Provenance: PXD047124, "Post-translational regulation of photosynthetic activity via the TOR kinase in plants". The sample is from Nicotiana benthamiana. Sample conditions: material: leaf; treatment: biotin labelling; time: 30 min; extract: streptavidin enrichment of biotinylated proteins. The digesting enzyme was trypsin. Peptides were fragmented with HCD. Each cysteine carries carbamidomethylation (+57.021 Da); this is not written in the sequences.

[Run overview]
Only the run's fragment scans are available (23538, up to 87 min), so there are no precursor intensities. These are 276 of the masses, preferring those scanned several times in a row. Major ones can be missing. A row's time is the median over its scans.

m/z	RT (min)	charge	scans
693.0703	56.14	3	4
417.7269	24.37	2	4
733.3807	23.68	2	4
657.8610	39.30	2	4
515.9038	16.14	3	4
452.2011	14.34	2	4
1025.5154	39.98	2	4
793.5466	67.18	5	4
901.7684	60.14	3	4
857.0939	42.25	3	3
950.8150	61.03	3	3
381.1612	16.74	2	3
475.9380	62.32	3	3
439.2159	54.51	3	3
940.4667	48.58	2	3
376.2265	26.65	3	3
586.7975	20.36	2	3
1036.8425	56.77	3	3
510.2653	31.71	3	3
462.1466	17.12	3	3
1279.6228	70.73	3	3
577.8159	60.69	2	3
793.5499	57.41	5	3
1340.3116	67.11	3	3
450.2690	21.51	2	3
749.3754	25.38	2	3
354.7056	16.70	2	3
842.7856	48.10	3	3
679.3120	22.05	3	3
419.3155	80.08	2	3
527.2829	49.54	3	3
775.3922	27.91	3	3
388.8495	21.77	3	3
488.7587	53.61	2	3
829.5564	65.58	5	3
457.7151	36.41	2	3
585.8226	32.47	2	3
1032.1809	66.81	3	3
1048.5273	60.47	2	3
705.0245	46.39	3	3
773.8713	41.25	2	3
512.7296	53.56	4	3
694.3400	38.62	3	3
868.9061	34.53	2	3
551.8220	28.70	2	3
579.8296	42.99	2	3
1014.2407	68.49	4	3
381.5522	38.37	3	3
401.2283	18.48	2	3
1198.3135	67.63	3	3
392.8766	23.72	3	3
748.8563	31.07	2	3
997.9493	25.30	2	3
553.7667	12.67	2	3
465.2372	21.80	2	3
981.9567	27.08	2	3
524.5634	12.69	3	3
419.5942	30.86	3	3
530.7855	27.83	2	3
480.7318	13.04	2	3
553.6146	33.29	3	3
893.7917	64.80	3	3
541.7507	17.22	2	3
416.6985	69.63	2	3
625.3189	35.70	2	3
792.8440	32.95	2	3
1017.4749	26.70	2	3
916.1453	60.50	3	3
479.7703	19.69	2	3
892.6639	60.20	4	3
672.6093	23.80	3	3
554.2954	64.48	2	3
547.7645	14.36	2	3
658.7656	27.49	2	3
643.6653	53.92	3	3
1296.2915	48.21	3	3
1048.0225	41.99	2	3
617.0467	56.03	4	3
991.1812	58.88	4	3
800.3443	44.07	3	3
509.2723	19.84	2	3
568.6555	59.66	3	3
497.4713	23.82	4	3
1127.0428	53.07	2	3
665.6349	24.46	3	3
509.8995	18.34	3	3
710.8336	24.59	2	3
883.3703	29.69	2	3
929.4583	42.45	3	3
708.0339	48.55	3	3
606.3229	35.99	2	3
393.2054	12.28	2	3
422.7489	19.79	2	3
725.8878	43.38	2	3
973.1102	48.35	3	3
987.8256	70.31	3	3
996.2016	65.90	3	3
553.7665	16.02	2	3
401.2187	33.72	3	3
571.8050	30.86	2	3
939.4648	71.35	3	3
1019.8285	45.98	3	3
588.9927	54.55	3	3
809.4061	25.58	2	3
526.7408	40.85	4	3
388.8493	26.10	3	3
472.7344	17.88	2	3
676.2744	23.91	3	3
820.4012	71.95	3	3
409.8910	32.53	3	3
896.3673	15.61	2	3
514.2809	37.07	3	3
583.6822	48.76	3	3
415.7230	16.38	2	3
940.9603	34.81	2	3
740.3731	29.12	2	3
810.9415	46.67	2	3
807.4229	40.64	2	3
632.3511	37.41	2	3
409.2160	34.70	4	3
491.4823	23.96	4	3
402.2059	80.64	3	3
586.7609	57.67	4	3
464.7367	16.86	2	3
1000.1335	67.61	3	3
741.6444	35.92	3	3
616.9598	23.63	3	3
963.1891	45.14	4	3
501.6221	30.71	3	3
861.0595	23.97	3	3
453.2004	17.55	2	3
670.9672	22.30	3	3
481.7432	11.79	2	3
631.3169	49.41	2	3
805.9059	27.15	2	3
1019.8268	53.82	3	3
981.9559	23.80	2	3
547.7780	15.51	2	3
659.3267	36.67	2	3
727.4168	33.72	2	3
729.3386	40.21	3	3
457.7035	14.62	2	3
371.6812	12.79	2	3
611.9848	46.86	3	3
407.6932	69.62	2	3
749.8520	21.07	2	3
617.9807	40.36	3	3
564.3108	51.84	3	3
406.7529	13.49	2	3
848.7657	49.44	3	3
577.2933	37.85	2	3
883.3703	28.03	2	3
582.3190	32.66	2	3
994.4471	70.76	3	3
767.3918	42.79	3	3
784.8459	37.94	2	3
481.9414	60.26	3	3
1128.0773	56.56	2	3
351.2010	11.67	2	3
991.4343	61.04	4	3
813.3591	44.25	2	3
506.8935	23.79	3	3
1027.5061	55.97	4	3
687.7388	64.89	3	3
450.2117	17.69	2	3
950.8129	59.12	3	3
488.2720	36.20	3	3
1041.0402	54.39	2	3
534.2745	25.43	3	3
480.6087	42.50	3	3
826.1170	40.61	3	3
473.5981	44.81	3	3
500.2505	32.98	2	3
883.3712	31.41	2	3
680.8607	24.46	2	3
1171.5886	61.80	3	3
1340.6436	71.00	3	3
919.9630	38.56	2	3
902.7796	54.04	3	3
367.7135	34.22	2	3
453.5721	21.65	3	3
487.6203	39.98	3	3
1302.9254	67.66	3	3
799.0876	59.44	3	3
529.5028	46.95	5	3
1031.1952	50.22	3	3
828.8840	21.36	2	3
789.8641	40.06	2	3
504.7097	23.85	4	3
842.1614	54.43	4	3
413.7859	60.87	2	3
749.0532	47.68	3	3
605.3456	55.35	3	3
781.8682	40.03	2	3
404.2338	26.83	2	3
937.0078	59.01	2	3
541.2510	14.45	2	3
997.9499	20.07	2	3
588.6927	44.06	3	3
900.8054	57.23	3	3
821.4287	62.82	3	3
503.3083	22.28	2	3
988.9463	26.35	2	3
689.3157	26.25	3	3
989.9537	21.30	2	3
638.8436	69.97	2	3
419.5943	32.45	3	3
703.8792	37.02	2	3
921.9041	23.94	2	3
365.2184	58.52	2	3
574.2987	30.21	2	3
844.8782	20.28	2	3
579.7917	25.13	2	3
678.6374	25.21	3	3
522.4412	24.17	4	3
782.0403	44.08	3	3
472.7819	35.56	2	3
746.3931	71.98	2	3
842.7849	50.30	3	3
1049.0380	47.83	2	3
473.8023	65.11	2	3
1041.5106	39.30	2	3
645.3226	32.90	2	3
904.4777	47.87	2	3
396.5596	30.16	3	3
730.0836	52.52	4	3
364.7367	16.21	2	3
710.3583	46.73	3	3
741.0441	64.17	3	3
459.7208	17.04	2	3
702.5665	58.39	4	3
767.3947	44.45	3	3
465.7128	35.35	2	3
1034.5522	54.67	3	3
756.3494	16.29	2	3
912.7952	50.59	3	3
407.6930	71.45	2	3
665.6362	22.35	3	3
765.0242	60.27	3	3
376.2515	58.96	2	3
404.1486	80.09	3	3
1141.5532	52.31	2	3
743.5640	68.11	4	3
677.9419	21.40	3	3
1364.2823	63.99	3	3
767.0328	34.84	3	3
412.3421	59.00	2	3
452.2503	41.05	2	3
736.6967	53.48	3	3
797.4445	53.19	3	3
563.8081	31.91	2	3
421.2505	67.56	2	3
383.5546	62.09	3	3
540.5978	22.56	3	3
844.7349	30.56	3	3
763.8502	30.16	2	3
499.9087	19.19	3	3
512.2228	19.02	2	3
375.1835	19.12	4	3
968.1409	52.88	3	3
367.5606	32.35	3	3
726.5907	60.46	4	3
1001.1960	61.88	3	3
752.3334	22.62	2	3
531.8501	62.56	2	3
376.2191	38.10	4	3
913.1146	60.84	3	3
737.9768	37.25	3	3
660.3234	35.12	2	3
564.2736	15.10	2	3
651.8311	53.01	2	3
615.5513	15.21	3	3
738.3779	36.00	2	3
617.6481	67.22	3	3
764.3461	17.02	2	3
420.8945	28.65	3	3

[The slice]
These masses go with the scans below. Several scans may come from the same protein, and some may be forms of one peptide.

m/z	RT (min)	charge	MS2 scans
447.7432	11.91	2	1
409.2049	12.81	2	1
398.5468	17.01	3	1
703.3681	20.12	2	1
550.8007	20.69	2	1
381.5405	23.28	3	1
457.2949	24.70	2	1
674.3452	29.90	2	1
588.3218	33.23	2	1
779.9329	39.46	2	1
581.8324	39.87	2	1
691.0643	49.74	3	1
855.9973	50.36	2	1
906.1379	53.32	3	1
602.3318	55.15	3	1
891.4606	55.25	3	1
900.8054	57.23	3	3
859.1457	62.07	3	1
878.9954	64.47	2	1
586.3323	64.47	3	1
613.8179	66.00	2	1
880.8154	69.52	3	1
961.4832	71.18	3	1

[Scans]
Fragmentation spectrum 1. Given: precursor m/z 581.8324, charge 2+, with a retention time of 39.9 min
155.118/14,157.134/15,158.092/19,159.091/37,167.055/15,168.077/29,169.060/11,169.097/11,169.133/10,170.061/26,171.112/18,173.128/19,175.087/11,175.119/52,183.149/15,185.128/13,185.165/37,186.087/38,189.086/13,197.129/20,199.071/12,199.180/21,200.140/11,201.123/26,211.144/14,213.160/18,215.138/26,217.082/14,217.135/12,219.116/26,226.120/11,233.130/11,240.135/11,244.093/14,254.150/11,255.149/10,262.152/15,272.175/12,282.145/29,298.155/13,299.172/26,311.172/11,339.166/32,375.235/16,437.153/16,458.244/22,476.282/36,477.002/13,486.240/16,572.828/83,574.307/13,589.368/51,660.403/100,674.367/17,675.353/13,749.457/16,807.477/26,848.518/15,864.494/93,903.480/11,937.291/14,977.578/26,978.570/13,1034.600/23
Annotated peaks: y1 +R (175.119), y2 +S (262.152), y3 +L (375.235), y4 +T (476.282), y5 +L (589.368), y6 +A (660.403), y7 +F (807.477), y8 +G (864.494), y9 +L (977.578), y10 +G (1034.600), b2 +QG (186.087), b3 +L (299.172), b2-H2O (168.077), b2-NH3 (169.060), b3-NH3 (282.145), b4-NH3 (339.166), b5-NH3 (486.240), a2 (158.092), precursor-H2O 2+ (572.828), int. AL-CO (157.134), int. GL (171.112), int. LS-CO (173.128), int. AL (185.128), int. LT-H2O (197.129), int. LS (201.123), int. LT (215.138)
Sequence: QGLGFALTLSR
Estimated probability: 0.99
Source protein: monodehydroascorbate reductase (NADH) (LOC104218023, A0A1U7VK36, Nicotiana sylvestris)

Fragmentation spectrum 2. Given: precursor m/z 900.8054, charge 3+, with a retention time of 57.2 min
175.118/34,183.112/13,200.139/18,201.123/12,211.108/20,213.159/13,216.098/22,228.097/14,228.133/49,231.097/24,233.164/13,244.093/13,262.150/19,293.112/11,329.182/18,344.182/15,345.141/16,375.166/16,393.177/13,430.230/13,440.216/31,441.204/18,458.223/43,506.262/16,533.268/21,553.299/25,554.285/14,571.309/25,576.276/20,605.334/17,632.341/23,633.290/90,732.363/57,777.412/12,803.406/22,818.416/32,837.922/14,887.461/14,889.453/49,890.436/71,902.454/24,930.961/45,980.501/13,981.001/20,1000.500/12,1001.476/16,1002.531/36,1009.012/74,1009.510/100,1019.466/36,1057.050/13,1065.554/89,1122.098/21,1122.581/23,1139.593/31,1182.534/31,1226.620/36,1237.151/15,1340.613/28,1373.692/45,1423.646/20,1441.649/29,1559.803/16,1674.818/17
Annotated peaks: y1 +R (175.118), y4 +QTE (533.268), y5 +V (632.341), y6 +W (818.416), y7 +A (889.453), y8 +L (1002.531), y9 +H (1139.593), y10 +S (1226.620), y11 +F (1373.692), y13 +SV (1559.803), y14 +D (1674.818), y14 2+ (837.922), y15 2+ +V (887.461), y16 2+ +S (930.961), y17 2+ +V (980.501), y18 2+ +G (1009.012), y19 2+ +L (1065.554), y20 2+ +I (1122.098), y22 2+ +TE (1237.151), b2 +LN (228.133), b3 +T (329.182), b4 +E (458.223), b5 +I (571.309), y9-NH3 (1122.581), y18-NH3 2+ (1000.500), y19-NH3 2+ (1057.050), b2-NH3 (211.108), b4-H2O (440.216), b4-NH3 (441.204), b5-H2O (553.299), b5-NH3 (554.285), a2 (200.139), a4 (430.230), int. NT (216.098), int. TE (231.097), int. TEI (344.182), int. NTE (345.141), y17 2+ 13C (981.001), y18 2+ 13C (1009.510)
Sequence: LNTEILGVSVDSVFSHLAWVQTER
Estimated probability: 0.99
Source protein: a variant or close relative of thioredoxin-dependent peroxiredoxin (R9W4N2, Nicotiana benthamiana)

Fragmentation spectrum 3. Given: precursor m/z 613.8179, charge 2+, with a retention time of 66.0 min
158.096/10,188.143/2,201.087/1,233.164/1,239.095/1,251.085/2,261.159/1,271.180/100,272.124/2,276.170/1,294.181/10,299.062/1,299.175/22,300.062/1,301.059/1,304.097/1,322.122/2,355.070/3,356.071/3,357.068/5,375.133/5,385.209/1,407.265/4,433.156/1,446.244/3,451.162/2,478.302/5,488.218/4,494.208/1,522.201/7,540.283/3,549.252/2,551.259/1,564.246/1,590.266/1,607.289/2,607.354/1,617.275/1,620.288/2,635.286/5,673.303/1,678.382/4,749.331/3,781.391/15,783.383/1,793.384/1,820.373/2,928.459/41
Annotated peaks: no ion series assigned
Sequence: none found

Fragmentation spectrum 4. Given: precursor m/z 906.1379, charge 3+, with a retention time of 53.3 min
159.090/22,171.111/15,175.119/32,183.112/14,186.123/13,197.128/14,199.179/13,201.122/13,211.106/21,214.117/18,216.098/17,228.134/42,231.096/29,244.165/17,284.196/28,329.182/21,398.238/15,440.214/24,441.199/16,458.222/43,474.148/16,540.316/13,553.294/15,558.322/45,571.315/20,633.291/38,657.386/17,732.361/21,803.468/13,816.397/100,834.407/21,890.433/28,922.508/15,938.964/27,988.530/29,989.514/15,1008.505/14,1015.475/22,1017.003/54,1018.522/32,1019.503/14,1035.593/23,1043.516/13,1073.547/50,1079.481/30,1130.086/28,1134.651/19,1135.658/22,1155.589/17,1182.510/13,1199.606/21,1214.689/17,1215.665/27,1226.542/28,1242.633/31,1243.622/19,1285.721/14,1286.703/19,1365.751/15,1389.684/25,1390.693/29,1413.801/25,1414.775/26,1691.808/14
Relative to scan 2, this peptide measures about 16.00 Da heavier. Recurring here: that scan's b2, b3, b4, b5 and y1. Moved by the same mass: that scan's y6 to 834.407, y8 to 1018.522, y9 to 1155.589, y10 to 1242.633, y11 to 1389.684.
Annotated peaks: y1 +R (175.119), y6 (834.407), y8 +LA (1018.522), y9 +H (1155.589), y10 +S (1242.633), y11 +F (1389.684), y16 2+ (938.964), y18 2+ +GV (1017.003), y19 2+ +L (1073.547), y20 2+ +I (1130.086), b2 +LN (228.134), b3 +T (329.182), b4 +E (458.222), b5 +I (571.315), y6-H2O (816.397), y18-NH3 2+ (1008.505), b2-NH3 (211.106), b4-H2O (440.214), b4-NH3 (441.199), b5-H2O (553.294), int. LG (171.111), int. NT (216.098), int. TE (231.096), int. ILG (284.196), W immonium (159.090), y11 13C (1390.693)
Sequence: LNTEILGVSVDSVFSHLAW[+15.9949]VQTER
Estimated probability: 0.70
Next best: anything else (prob. 0.30)
Source protein: a variant or close relative of thioredoxin-dependent peroxiredoxin (R9W4N2, Nicotiana benthamiana), if the peptide is right

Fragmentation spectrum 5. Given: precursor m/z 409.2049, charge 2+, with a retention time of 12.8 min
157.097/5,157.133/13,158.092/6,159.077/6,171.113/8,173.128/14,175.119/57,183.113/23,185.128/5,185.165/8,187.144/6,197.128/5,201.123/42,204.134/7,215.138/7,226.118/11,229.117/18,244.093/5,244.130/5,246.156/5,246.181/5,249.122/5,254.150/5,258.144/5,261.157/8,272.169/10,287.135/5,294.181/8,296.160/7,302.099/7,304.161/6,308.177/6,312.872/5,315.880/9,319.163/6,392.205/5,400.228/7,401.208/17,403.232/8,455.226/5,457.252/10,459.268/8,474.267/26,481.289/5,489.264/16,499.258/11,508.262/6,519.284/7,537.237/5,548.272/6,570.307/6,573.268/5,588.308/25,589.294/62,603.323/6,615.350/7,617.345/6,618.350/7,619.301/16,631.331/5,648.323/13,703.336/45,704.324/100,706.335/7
Annotated peaks: y1 +R (175.119), y2 +E (304.161), y3 +V (403.232), y4 +A (474.267), y5 +D (589.294), y6 +D (704.324), b2 +ID (229.117), y1-NH3 (158.092), y2-NH3 (287.135), a2 (201.123), int. AV (171.113), int. DDA (302.099)
Sequence: IDDAVER
Estimated probability: 0.99
Source protein: a variant or close relative of Lysosomal beta glucosidase-like (LOC104234444, A0A1U7X9H3, Nicotiana sylvestris)

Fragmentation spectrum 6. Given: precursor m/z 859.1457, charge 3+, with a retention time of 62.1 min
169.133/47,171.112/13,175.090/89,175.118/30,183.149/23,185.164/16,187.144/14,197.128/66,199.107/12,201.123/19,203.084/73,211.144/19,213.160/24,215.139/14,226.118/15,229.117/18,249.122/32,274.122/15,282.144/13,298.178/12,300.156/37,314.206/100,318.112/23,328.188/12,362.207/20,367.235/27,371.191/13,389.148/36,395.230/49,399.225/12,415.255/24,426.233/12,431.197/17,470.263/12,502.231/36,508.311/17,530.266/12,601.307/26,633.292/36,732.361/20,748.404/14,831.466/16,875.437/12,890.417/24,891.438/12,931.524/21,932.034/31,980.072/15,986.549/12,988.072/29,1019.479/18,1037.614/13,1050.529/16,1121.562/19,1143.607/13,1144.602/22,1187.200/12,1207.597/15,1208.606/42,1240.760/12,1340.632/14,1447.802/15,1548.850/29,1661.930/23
Annotated peaks: y3 +PVV (314.206), y4 +T (415.255), y11 (1240.760), y17 2+ (931.524), y18 2+ +L (988.072), y19 2+ +V (1037.614), y22 2+ +ADL (1187.200), b2 +AM (203.084), b3 +A (274.122), b4 +D (389.148), b5 +L (502.231), b6 +V (601.307), a2 (175.090), int. TPV (298.178), int. ADL (300.156), int. MAD (318.112), int. DLV (328.188), int. ADLV (399.225), int. MADL (431.197)
Sequence: AMADLVLGNLEAHFLNKPLLTPVV
Estimated probability: 0.90
Source protein: Glyoxylate/hydroxypyruvate/pyruvate reductase 2KGR-like (LOC107815351, A0A1S4C5C0, Nicotiana tabacum)

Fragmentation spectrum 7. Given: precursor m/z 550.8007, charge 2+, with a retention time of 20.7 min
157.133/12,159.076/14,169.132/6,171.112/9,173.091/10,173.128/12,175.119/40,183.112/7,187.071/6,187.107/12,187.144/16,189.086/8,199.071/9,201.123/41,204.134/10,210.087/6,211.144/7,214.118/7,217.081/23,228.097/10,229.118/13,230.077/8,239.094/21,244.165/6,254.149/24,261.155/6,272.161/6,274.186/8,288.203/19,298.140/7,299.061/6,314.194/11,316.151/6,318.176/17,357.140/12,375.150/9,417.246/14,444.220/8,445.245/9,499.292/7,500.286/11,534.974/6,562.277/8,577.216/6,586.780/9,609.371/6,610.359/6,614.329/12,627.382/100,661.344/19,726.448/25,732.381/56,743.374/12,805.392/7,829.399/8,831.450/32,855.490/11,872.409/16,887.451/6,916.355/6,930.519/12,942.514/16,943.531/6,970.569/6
Annotated peaks: y2 +NK (261.155), y3 +G (318.176), y4 +V (417.246), y6 +PL (627.382), y6 2+ (314.194), y7 +V (726.448), y8 +E (855.490), y9 +S (942.514), b2 +AS (159.076), b4 +SE (375.150), y6-NH3 (610.359), b3-H2O (228.097), b4-H2O (357.140), int. SEV-H2O (298.140), int. SEV (316.151)
Sequence: ASSEVPLVGNK
Estimated probability: 0.99
Source protein: thioredoxin-dependent peroxiredoxin (R9W4N2, Nicotiana benthamiana)

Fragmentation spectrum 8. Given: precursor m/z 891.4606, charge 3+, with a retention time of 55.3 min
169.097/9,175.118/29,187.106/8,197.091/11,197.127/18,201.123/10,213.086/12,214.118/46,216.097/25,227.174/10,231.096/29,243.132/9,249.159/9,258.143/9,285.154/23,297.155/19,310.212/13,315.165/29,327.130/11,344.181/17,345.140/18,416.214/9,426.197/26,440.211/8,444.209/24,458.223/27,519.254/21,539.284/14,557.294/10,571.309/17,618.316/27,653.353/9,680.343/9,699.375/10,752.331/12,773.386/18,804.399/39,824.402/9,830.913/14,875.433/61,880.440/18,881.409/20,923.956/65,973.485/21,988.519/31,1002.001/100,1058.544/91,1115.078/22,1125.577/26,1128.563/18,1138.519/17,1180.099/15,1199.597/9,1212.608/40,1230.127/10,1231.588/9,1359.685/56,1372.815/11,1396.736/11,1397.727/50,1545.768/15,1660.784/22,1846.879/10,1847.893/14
Annotated peaks: y1 +R (175.118), y4 +QTD (519.254), y5 +V (618.316), y6 +W (804.399), y7 +A (875.433), y8 +L (988.519), y9 +H (1125.577), y10 +S (1212.608), y11 +F (1359.685), y11 2+ (680.343), y13 +SV (1545.768), y13 2+ (773.386), y14 2+ +D (830.913), y15 2+ +V (880.440), y16 2+ +S (923.956), y17 2+ +V (973.485), y18 2+ +G (1002.001), y19 2+ +L (1058.544), y20 2+ +I (1115.078), y22 2+ +TE (1230.127), b2 +VN (214.118), b3 +T (315.165), b4 +E (444.209), b5 +I (557.294), b2-NH3 (197.091), b3-H2O (297.155), b4-H2O (426.197), b5-H2O (539.284), b6-NH3 (653.353), a4 (416.214), int. VS-H2O (169.097), int. VS (187.106), int. TE-H2O (213.086), int. NT (216.097), int. IL (227.174), int. TE (231.096), int. EI (243.132), int. NTE-H2O (327.130), int. TEI (344.181), int. NTE (345.140), int. NTEI (458.223)
Sequence: VNTEILGVSVDSVFSHLAWVQTDR
Estimated probability: 0.99
Source protein: thioredoxin-dependent peroxiredoxin (R9W4N2, Nicotiana benthamiana)

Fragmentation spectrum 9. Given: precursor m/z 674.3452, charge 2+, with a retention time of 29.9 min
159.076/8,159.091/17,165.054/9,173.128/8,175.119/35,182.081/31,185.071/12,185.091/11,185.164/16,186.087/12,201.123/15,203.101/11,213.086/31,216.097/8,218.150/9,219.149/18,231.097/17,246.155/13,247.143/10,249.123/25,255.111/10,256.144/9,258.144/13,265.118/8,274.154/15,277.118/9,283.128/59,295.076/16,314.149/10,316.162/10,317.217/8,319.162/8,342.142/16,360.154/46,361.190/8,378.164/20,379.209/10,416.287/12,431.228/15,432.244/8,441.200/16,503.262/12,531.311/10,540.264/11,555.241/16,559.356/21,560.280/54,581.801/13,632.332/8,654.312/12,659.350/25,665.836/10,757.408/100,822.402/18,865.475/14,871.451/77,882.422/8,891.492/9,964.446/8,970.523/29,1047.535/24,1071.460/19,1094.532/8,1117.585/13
Annotated peaks: y2 +AK (218.150), y3 +V (317.217), y4 +V (416.287), y5 +D (531.311), y7 +PE (757.408), y7 2+ (379.209), y8 +N (871.451), y9 +V (970.523), y10 +F (1117.585), b2 +ET (231.097), b3 +F (378.164), y2-NH3 (201.123), b2-H2O (213.086), b3-H2O (360.154), a2 (203.101), precursor-NH3 2+ (665.836), int. PEDV (441.200), int. PEDVV (540.264)
Sequence: ETFVNPEDVVAK
Estimated probability: 0.99
Source protein: ATP-dependent 6-phosphofructokinase (LOC104249594, A0A1U7YML7, Nicotiana sylvestris)

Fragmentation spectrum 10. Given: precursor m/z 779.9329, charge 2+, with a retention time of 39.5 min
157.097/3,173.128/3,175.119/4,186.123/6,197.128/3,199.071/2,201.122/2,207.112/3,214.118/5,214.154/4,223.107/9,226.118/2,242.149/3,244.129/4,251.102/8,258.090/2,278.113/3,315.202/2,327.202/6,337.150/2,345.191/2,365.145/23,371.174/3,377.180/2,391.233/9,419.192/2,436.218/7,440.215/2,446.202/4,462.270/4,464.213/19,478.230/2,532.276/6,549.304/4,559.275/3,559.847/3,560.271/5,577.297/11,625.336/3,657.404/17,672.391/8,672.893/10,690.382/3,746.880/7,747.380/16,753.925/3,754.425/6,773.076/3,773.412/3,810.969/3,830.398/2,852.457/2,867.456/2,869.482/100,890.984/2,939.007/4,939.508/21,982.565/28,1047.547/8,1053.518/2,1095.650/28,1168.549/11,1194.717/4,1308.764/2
Annotated peaks: y1 +R (175.119), y6 (657.404), y8 +PD (869.482), y9 +I (982.565), y10 +L (1095.650), y11 +V (1194.717), y12 +N (1308.764), b2 +SY (251.102), b3 +N (365.145), b4 +V (464.213), b5 +L (577.297), b6 +I (690.382), y7-H2O (754.425), y8-NH3 (852.457), b4-H2O (446.202), b5-NH3 (560.271), a2 (223.107), a3 (337.150), a4 (436.218), a5 (549.304), int. NV-CO (186.123), int. NV (214.118), int. GIA (242.149), int. YN (278.113), int. NVL (327.202), int. YNV (377.180)
Sequence: SYNVLIPDQGIALR
Estimated probability: 0.99
Source protein: thioredoxin-dependent peroxiredoxin (R9W4N2, Nicotiana benthamiana)

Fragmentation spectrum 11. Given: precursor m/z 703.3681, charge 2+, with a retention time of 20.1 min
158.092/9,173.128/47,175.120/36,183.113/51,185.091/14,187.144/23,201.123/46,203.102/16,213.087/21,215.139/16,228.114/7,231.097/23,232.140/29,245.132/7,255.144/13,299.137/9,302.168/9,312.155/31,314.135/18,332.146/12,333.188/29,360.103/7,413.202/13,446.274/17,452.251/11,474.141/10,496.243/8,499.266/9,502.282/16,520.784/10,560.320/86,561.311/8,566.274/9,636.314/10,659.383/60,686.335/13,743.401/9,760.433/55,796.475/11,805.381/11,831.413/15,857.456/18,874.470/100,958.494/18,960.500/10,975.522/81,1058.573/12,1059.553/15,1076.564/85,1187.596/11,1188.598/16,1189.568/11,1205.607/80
Annotated peaks: y1 +R (175.120), y2 +G (232.140), y3 +T (333.188), y4 +L (446.274), y5 +N (560.320), y6 +V (659.383), y7 +T (760.433), y8 +N (874.470), y9 +T (975.522), y10 +T (1076.564), y11 +E (1205.607), b2 +VT (201.123), y1-NH3 (158.092), y7-NH3 (743.401), y8-NH3 (857.456), y9-NH3 (958.494), y10-H2O (1058.573), y10-NH3 (1059.553), y11-H2O (1187.596), y11-NH3 (1188.598), b2-H2O (183.113), b3-H2O (312.155), b4-H2O (413.202), a2 (173.128), a3 (302.168), int. TT-H2O (185.091), int. LT-CO (187.144), int. TT (203.102), int. TE-H2O (213.087), int. LT (215.139), int. TE (231.097), int. TET-H2O (314.135), int. TET (332.146)
Sequence: VTETTNTVNLTGR
Estimated probability: 0.99
Source protein: ATP-dependent 6-phosphofructokinase (LOC104249594, A0A1U7YML7, Nicotiana sylvestris)

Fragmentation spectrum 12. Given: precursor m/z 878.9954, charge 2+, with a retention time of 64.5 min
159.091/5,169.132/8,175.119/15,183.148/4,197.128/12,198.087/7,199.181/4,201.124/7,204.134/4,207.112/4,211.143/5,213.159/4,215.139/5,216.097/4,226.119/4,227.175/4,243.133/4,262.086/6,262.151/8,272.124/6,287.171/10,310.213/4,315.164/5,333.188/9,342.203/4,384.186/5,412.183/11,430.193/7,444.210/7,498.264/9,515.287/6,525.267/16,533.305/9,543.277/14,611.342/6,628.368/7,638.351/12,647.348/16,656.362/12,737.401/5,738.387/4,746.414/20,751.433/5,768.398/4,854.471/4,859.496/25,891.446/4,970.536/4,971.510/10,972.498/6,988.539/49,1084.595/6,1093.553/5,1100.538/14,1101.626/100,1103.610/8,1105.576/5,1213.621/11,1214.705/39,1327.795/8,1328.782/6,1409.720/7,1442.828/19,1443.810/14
Annotated peaks: y1 +R (175.119), y2 +S (262.151), y3 +A (333.188), y5 +SI (533.305), y6 +N (647.348), y7 +V (746.414), y8 +I (859.496), y9 +E (988.539), y10 +I (1101.626), y11 +I (1214.705), y12 +L (1327.795), y13 +D (1442.828), b3 +GTG (216.097), b4 +V (315.164), b5 +D (430.193), b6 +L (543.277), b7 +I (656.362), y5-H2O (515.287), y9-H2O (970.536), y9-NH3 (971.510), y10-NH3 (1084.595), b3-H2O (198.087), b5-H2O (412.183), b6-H2O (525.267), b7-H2O (638.351), b8-H2O (751.433), a4 (287.171), a7 (628.368), int. LI-CO (199.181), int. SI (201.124), int. IV (213.159), int. IE-CO (215.139), int. LI (227.175), int. IE (243.133), int. GVD (272.124), int. DLI (342.203)
Sequence: GTGVDLIIEIVNSIASR
Estimated probability: 0.99
Source protein: HECT-type E3 ubiquitin transferase (LOC104225379, A0A1U7W608, Nicotiana sylvestris)

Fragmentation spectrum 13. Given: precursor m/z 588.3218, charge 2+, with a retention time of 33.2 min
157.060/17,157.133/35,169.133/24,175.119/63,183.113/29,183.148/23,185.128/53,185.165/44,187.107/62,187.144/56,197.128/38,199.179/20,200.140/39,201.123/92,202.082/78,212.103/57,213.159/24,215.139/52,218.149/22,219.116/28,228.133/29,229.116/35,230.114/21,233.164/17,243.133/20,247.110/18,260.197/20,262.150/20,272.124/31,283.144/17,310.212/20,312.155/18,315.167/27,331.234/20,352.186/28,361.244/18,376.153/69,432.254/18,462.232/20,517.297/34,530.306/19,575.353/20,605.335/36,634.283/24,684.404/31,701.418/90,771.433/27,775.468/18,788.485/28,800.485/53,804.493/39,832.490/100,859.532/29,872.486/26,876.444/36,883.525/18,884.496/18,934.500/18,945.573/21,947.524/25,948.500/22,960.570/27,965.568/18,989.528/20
Annotated peaks: y2 +LK (260.197), y3 +A (331.234), y5 +GE (517.297), y7 +IA (701.418), y8 +V (800.485), y9 +M[+15.9949] (947.524), b2 +DL (229.116), b3 +M[+15.9949] (376.153), y9-CH4SO (883.525), b3-CH4SO (312.155), a2 (201.123)
Sequence: DLM[+15.9949]VIAGEALK
Estimated probability: 0.99
Source protein: 3-ketoacyl-CoA synthase (LOC104234356, A0A1U7X232, Nicotiana sylvestris)

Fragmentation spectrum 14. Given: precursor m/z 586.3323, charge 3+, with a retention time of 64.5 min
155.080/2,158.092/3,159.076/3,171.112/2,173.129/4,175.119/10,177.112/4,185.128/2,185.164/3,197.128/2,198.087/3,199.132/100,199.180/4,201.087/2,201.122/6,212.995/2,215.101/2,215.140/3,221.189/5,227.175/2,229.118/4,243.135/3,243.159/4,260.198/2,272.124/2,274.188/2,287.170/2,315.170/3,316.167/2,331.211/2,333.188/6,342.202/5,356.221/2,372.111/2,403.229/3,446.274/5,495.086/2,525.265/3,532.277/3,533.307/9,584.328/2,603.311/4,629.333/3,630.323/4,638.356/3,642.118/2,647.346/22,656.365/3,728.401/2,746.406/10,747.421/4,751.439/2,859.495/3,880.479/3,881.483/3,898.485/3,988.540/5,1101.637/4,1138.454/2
Same neutral mass as scan 12, in a different charge state and at about the same time. The peaks in common include scan 12's y1, y3, y5, y6, y7, y8, y9 and y10.
Annotated peaks: y1 +R (175.119), y3 +AS (333.188), y4 +I (446.274), y5 +S (533.307), y6 +N (647.346), y7 +V (746.406), y8 +I (859.495), y9 +E (988.540), y10 +I (1101.637), b2 +GT (159.076), b4 +GV (315.170), b7 +DLI (656.365), b9 +IE (898.485), y1-NH3 (158.092), y3-NH3 (316.167), y6-H2O (629.333), y6-NH3 (630.323), y7-H2O (728.401), b3-H2O (198.087), b6-H2O (525.265), b7-H2O (638.356), b8-H2O (751.439), b9-H2O (880.479), a4 (287.170), int. GVD (272.124), int. DLI (342.202), int. IIE (356.221)
Sequence: GTGVDLIIEIVNSIASR
Estimated probability: 0.99
Source protein: HECT-type E3 ubiquitin transferase (LOC104225379, A0A1U7W608, Nicotiana sylvestris)

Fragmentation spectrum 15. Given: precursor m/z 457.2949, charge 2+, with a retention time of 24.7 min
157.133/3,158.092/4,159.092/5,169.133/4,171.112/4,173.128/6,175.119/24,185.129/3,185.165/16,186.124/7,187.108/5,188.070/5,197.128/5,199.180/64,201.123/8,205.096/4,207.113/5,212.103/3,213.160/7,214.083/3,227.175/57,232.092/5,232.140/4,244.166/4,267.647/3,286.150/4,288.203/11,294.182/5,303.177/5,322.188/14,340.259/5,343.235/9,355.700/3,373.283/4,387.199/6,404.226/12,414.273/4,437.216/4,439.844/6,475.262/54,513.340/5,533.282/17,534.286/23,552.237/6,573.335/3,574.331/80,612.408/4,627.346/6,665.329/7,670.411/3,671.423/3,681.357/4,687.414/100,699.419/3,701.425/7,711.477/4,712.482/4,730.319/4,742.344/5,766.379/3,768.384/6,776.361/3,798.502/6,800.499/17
Annotated peaks: y1 +R (175.119), y3 +GA (303.177), y4 +T (404.226), y5 +A (475.262), y6 +V (574.331), y7 +I (687.414), y8 +L (800.499), b2 +IL (227.175), b3 +I (340.259), y1-NH3 (158.092), y3-NH3 (286.150), y4-NH3 (387.199), a2 (199.180), int. VA (171.112), int. IV-CO (185.165), int. IV (213.160)
Sequence: ILIVATGAR
Estimated probability: 0.99
Source protein: monodehydroascorbate reductase (NADH) (LOC104218023, A0A1U7VK36, Nicotiana sylvestris)

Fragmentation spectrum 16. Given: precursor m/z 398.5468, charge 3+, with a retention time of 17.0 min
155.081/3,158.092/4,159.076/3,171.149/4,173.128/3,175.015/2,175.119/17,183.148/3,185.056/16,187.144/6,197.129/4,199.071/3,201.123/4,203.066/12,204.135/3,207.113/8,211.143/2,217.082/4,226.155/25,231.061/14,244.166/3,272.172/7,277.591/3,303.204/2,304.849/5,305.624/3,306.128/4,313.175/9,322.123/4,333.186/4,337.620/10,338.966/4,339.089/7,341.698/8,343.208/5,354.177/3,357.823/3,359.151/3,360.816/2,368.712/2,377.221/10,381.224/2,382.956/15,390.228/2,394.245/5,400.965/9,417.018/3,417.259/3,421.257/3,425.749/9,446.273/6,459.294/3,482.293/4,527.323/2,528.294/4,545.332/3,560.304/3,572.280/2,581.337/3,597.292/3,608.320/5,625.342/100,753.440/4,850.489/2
Annotated peaks: y1 +R (175.119), y2 +P (272.172), y3 +A (343.208), y5 +GQ (528.294), y6 +P (625.342), y6 2+ (313.175), y7 +K (753.440), y7 2+ (377.221), y8 +P (850.489), y8 2+ (425.749), y9 2+ +L (482.293), b2 +DD (231.061), y1-NH3 (158.092), y6-NH3 (608.320), y7-NH3 2+ (368.712), a2 (203.066), int. PG (155.081), int. LP-CO (183.148), int. LP (211.143), int. PK (226.155), int. PGQA (354.177)
Sequence: DDLPKPGQAPR
Estimated probability: 0.99
Source protein: 40S ribosomal protein S26 (LOC104236697, A0A1U7XA63, Nicotiana sylvestris)

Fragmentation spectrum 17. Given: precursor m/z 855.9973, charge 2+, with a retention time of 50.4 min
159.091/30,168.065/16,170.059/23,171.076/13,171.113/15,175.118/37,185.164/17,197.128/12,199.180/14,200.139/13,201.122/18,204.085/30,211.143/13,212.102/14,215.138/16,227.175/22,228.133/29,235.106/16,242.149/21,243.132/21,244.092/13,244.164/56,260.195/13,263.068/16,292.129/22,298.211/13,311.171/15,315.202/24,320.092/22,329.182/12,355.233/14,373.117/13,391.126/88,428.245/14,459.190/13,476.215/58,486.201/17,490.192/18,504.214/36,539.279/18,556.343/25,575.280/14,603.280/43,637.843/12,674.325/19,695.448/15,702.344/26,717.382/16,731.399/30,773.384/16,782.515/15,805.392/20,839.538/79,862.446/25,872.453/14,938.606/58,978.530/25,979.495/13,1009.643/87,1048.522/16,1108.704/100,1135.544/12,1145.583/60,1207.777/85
Annotated peaks: y2 +PK (244.164), y3 +A (315.202), y5 +QL (556.343), y7 +LL (782.515), y8 +G (839.538), y9 +V (938.606), y10 +A (1009.643), y11 +V (1108.704), y12 +V (1207.777), b4 (391.126), b5 +I (504.214), b6 +V (603.280), b7 +V (702.344), b8 +A (773.384), b9 +V (872.453), b3-CH4SO (212.102), b4-H2O (373.117), b5-H2O (486.201), b6-CH4SO (539.279), a5 (476.215), int. VA (171.113), int. LL-CO (199.180), int. LL (227.175), int. AVG (228.133), int. LQ (242.149), int. M[+15.9949]D (263.068), int. GM[+15.9949]D (320.092), int. LLQ (355.233)
Sequence: AGM[+15.9949]DIVVAVGLLQLAPK
Estimated probability: 0.99
Source protein: Peroxisomal membrane protein 11C (LOC104211187, A0A1U7UQX1, Nicotiana sylvestris)

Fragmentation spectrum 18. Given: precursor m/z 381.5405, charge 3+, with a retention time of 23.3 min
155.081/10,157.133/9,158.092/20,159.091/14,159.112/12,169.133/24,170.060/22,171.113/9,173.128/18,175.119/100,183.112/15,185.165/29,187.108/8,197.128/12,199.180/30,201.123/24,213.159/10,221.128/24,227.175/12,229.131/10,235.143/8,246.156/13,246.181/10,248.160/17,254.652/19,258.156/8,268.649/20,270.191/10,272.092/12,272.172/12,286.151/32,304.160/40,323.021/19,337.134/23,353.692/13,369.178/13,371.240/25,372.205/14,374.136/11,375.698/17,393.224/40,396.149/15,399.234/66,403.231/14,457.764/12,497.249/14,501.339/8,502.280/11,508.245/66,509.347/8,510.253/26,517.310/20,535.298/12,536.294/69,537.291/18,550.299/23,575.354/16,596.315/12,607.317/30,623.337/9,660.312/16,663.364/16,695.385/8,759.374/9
Annotated peaks: y1 +R (175.119), y2 +A (246.156), y3 +F (393.224), y4 +D (508.245), y5 +V (607.317), y5 2+ (304.160), b2 +RL (270.191), b3 +E (399.234), b4 +H (536.294), b4 2+ (268.649), b6 2+ +VD (375.698), y1-NH3 (158.092), y2-NH3 (229.131), a3 (371.240)
Sequence: RLEHVDFAR
Estimated probability: 0.99
Source protein: monodehydroascorbate reductase (NADH) (LOC104218023, A0A1U7VK36, Nicotiana sylvestris)

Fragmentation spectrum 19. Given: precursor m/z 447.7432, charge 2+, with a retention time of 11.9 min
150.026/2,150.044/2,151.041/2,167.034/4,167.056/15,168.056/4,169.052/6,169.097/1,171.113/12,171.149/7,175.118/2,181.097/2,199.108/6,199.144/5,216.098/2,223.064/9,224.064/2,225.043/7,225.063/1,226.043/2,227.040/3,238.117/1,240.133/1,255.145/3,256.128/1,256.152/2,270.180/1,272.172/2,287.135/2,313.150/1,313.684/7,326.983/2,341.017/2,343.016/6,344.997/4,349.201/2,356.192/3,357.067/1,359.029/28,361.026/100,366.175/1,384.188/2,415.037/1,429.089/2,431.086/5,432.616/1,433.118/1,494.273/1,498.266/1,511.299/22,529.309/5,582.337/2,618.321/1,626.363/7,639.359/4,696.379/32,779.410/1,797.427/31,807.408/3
Annotated peaks: y1 +R (175.118), y2 +P (272.172), y5 +PAA (511.299), y5 2+ (256.152), y6 +A (582.337), y7 +G (639.359), y8 +G (696.379), y9 +T (797.427), b2 +PT (199.108), b3 +G (256.128), b4 +G (313.150), b5 +A (384.188), y2-NH3 (255.145), y5-NH3 (494.273), y9-H2O (779.410), b2-H2O (181.097), b3-H2O (238.117), b5-H2O (366.175), a2 (171.113), a5 (356.192), int. TGG (216.098), int. APA (240.133), int. TGGA (287.135)
Sequence: PTGGAPAAPR
Estimated probability: 0.99
Source protein: 40S ribosomal protein S26 (LOC104236697, A0A1U7XA63, Nicotiana sylvestris)

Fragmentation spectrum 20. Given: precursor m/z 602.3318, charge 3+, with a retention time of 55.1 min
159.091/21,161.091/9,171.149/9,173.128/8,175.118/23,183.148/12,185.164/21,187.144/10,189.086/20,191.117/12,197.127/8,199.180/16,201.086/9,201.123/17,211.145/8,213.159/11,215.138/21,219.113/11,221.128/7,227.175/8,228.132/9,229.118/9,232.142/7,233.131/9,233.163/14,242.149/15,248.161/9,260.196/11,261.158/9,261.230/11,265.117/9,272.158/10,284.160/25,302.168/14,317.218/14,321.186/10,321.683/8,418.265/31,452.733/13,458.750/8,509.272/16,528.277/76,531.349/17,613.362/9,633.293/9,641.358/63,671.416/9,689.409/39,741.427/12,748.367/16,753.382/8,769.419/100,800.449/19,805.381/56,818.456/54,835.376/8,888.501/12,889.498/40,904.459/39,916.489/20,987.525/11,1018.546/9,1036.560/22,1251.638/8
Annotated peaks: y2 +LK (260.196), y3 +G (317.218), y4 +T (418.265), y5 +I (531.349), y8 +ESA (818.456), y9 +A (889.498), y10 +F (1036.560), b4 (528.277), b5 +L (641.358), b5 2+ (321.186), b6 +Q (769.419), b7 +F (916.489), b7 2+ (458.750), b8 +A (987.525), y4-NH3 2+ (201.123), y8-H2O (800.449), y10-H2O (1018.546), a5 (613.362), a6 (741.427), int. IT-CO (187.144), int. FA-CO (191.117), int. IT-H2O (197.127), int. LL-CO (199.180), int. AE (201.086), int. IT (215.138), int. FA (219.113), int. LL (227.175), int. LQ (242.149), int. SAI (272.158)
Sequence: REELLQFAESAITGLK
Estimated probability: 0.99
Source protein: Coiled-coil domain-containing protein 18 isoform X1 (LOC104226559, A0A1U7WA67, Nicotiana sylvestris)

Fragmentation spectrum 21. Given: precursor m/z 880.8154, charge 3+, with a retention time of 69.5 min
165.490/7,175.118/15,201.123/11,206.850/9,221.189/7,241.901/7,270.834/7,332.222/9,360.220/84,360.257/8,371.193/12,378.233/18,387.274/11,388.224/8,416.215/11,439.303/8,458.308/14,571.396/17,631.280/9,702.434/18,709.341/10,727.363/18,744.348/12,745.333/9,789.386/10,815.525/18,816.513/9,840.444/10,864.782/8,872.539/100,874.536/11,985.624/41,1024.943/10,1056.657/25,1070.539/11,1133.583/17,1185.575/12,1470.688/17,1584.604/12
Annotated peaks: y1 +R (175.118), y3 +VL (387.274), y4 +A (458.308), y5 +L (571.396), y6 +M (702.434), y7 +L (815.525), y8 +G (872.539), y9 +I (985.624), y10 +A (1056.657), b2 +VT (201.123), b4 +NT (416.215), b7 +PDV (727.363), b8 +L (840.444), b10 +TE (1070.539), b11 +D (1185.575), b14 +VAD (1470.688), b7-H2O (709.341), int. ADLA (371.193)
Sequence: VTNTPDVLTEDVADLAIGLMLAVLR as its M+1 isotope
Estimated probability: 0.99
Source protein: Glyoxylate/hydroxypyruvate/pyruvate reductase 2KGR-like (LOC107815351, A0A1S4C5C0, Nicotiana tabacum)

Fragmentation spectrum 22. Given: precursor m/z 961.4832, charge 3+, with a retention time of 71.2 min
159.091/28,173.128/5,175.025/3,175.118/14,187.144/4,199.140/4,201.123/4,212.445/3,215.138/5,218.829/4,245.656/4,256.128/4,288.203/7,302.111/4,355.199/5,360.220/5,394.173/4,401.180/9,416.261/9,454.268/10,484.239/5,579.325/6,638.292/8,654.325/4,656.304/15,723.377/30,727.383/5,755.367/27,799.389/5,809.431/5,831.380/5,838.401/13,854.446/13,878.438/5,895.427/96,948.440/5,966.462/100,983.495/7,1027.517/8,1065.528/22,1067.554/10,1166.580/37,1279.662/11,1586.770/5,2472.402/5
Annotated peaks: no ion series assigned
Sequence: none found

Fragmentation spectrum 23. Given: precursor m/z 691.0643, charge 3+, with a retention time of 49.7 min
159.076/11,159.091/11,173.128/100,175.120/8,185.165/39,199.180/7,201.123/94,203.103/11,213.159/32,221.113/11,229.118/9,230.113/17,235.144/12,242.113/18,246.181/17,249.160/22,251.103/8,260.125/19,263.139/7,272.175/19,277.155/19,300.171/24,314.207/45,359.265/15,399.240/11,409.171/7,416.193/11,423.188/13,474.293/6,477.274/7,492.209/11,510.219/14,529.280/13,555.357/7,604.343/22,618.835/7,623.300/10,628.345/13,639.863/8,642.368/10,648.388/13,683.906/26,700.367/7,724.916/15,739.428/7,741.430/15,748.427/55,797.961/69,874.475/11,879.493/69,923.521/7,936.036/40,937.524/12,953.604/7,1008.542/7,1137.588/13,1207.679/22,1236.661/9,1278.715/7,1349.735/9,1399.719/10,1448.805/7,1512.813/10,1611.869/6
Annotated peaks: y2 +VK (246.181), y3 +L (359.265), y4 +D (474.293), y9 (953.604), y10 2+ +R (555.357), y12 2+ +AD (648.388), y13 2+ +A (683.906), y14 2+ +E (748.427), y15 2+ +V (797.961), y16 2+ +Y (879.493), y17 2+ +L (936.036), b2 +SL (201.123), b3 +L (314.207), b4 +Y (477.274), y14-H2O 2+ (739.428), a2 (173.128), int. IV-CO (185.165), int. IV (213.159), int. VE (229.118), int. YV-CO (235.144), int. LY-CO (249.160), int. YV (263.139), int. LY (277.155)
Sequence: SLLYVEAADRPGLIVDLVK
Estimated probability: 0.99
Source protein: ACT domain-containing protein ACR (LOC104214779, A0A1U7VCY6, Nicotiana sylvestris)

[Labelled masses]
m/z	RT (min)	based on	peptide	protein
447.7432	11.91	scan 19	PTGGAPAAPR	40S ribosomal protein S26 (A0A1U7XA63)
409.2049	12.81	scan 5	IDDAVER	a variant or close relative of Lysosomal beta glucosidase-like (A0A1U7X9H3)
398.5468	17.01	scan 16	DDLPKPGQAPR	40S ribosomal protein S26 (A0A1U7XA63)
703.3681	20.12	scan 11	VTETTNTVNLTGR	ATP-dependent 6-phosphofructokinase (A0A1U7YML7)
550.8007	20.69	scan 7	ASSEVPLVGNK	thioredoxin-dependent peroxiredoxin (R9W4N2)
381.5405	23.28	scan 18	RLEHVDFAR	monodehydroascorbate reductase (NADH) (A0A1U7VK36)
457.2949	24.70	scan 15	ILIVATGAR	monodehydroascorbate reductase (NADH) (A0A1U7VK36)
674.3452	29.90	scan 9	ETFVNPEDVVAK	ATP-dependent 6-phosphofructokinase (A0A1U7YML7)
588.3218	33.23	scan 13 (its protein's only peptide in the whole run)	DLM[+15.9949]VIAGEALK	3-ketoacyl-CoA synthase (A0A1U7X232) (rests on one peptide)
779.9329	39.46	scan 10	SYNVLIPDQGIALR	thioredoxin-dependent peroxiredoxin (R9W4N2)
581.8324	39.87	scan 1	QGLGFALTLSR	monodehydroascorbate reductase (NADH) (A0A1U7VK36)
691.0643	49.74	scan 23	SLLYVEAADRPGLIVDLVK	ACT domain-containing protein ACR (A0A1U7VCY6)
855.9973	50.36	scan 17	AGM[+15.9949]DIVVAVGLLQLAPK	Peroxisomal membrane protein 11C (A0A1U7UQX1)
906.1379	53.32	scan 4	LNTEILGVSVDSVFSHLAW[+15.9949]VQTER (uncertain)	a variant or close relative of thioredoxin-dependent peroxiredoxin (R9W4N2), if the peptide is right
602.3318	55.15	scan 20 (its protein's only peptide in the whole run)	REELLQFAESAITGLK	Coiled-coil domain-containing protein 18 isoform X1 (A0A1U7WA67) (rests on one peptide)
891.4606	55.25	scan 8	VNTEILGVSVDSVFSHLAWVQTDR	thioredoxin-dependent peroxiredoxin (R9W4N2)
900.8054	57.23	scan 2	LNTEILGVSVDSVFSHLAWVQTER	a variant or close relative of thioredoxin-dependent peroxiredoxin (R9W4N2)
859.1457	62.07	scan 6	AMADLVLGNLEAHFLNKPLLTPVV	Glyoxylate/hydroxypyruvate/pyruvate reductase 2KGR-like (A0A1S4C5C0)
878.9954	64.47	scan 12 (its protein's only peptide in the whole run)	GTGVDLIIEIVNSIASR	HECT-type E3 ubiquitin transferase (A0A1U7W608) (rests on one peptide)
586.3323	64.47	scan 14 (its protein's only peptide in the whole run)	GTGVDLIIEIVNSIASR	HECT-type E3 ubiquitin transferase (A0A1U7W608) (rests on one peptide)
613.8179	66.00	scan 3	unassigned	-
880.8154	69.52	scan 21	VTNTPDVLTEDVADLAIGLMLAVLR as its M+1 isotope	Glyoxylate/hydroxypyruvate/pyruvate reductase 2KGR-like (A0A1S4C5C0)
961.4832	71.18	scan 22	unassigned	-

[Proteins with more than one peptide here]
- Scans 1, 15 and 18: 3 peptides of monodehydroascorbate reductase (NADH) (LOC104218023, A0A1U7VK36, Nicotiana sylvestris). These scans cover residues 116-124, 310-318 and 418-428 of its 482 residues.
- Scans 2, 7, 8 and 10: 4 peptides of thioredoxin-dependent peroxiredoxin (R9W4N2, Nicotiana benthamiana) or of its close relatives. Scan 4 may belong here too.
- Scans 6 and 21: 2 peptides of Glyoxylate/hydroxypyruvate/pyruvate reductase 2KGR-like (LOC107815351, A0A1S4C5C0, Nicotiana tabacum). These scans cover residues 93-117 and 290-313 of its 313 residues.
- Scans 9 and 11: 2 peptides of ATP-dependent 6-phosphofructokinase (LOC104249594, A0A1U7YML7, Nicotiana sylvestris). These scans cover residues 114-125 and 489-501 of its 542 residues.
- Scans 16 and 19: 2 peptides of 40S ribosomal protein S26 (LOC104236697, A0A1U7XA63, Nicotiana sylvestris). These scans cover residues 106-126 of its 127 residues.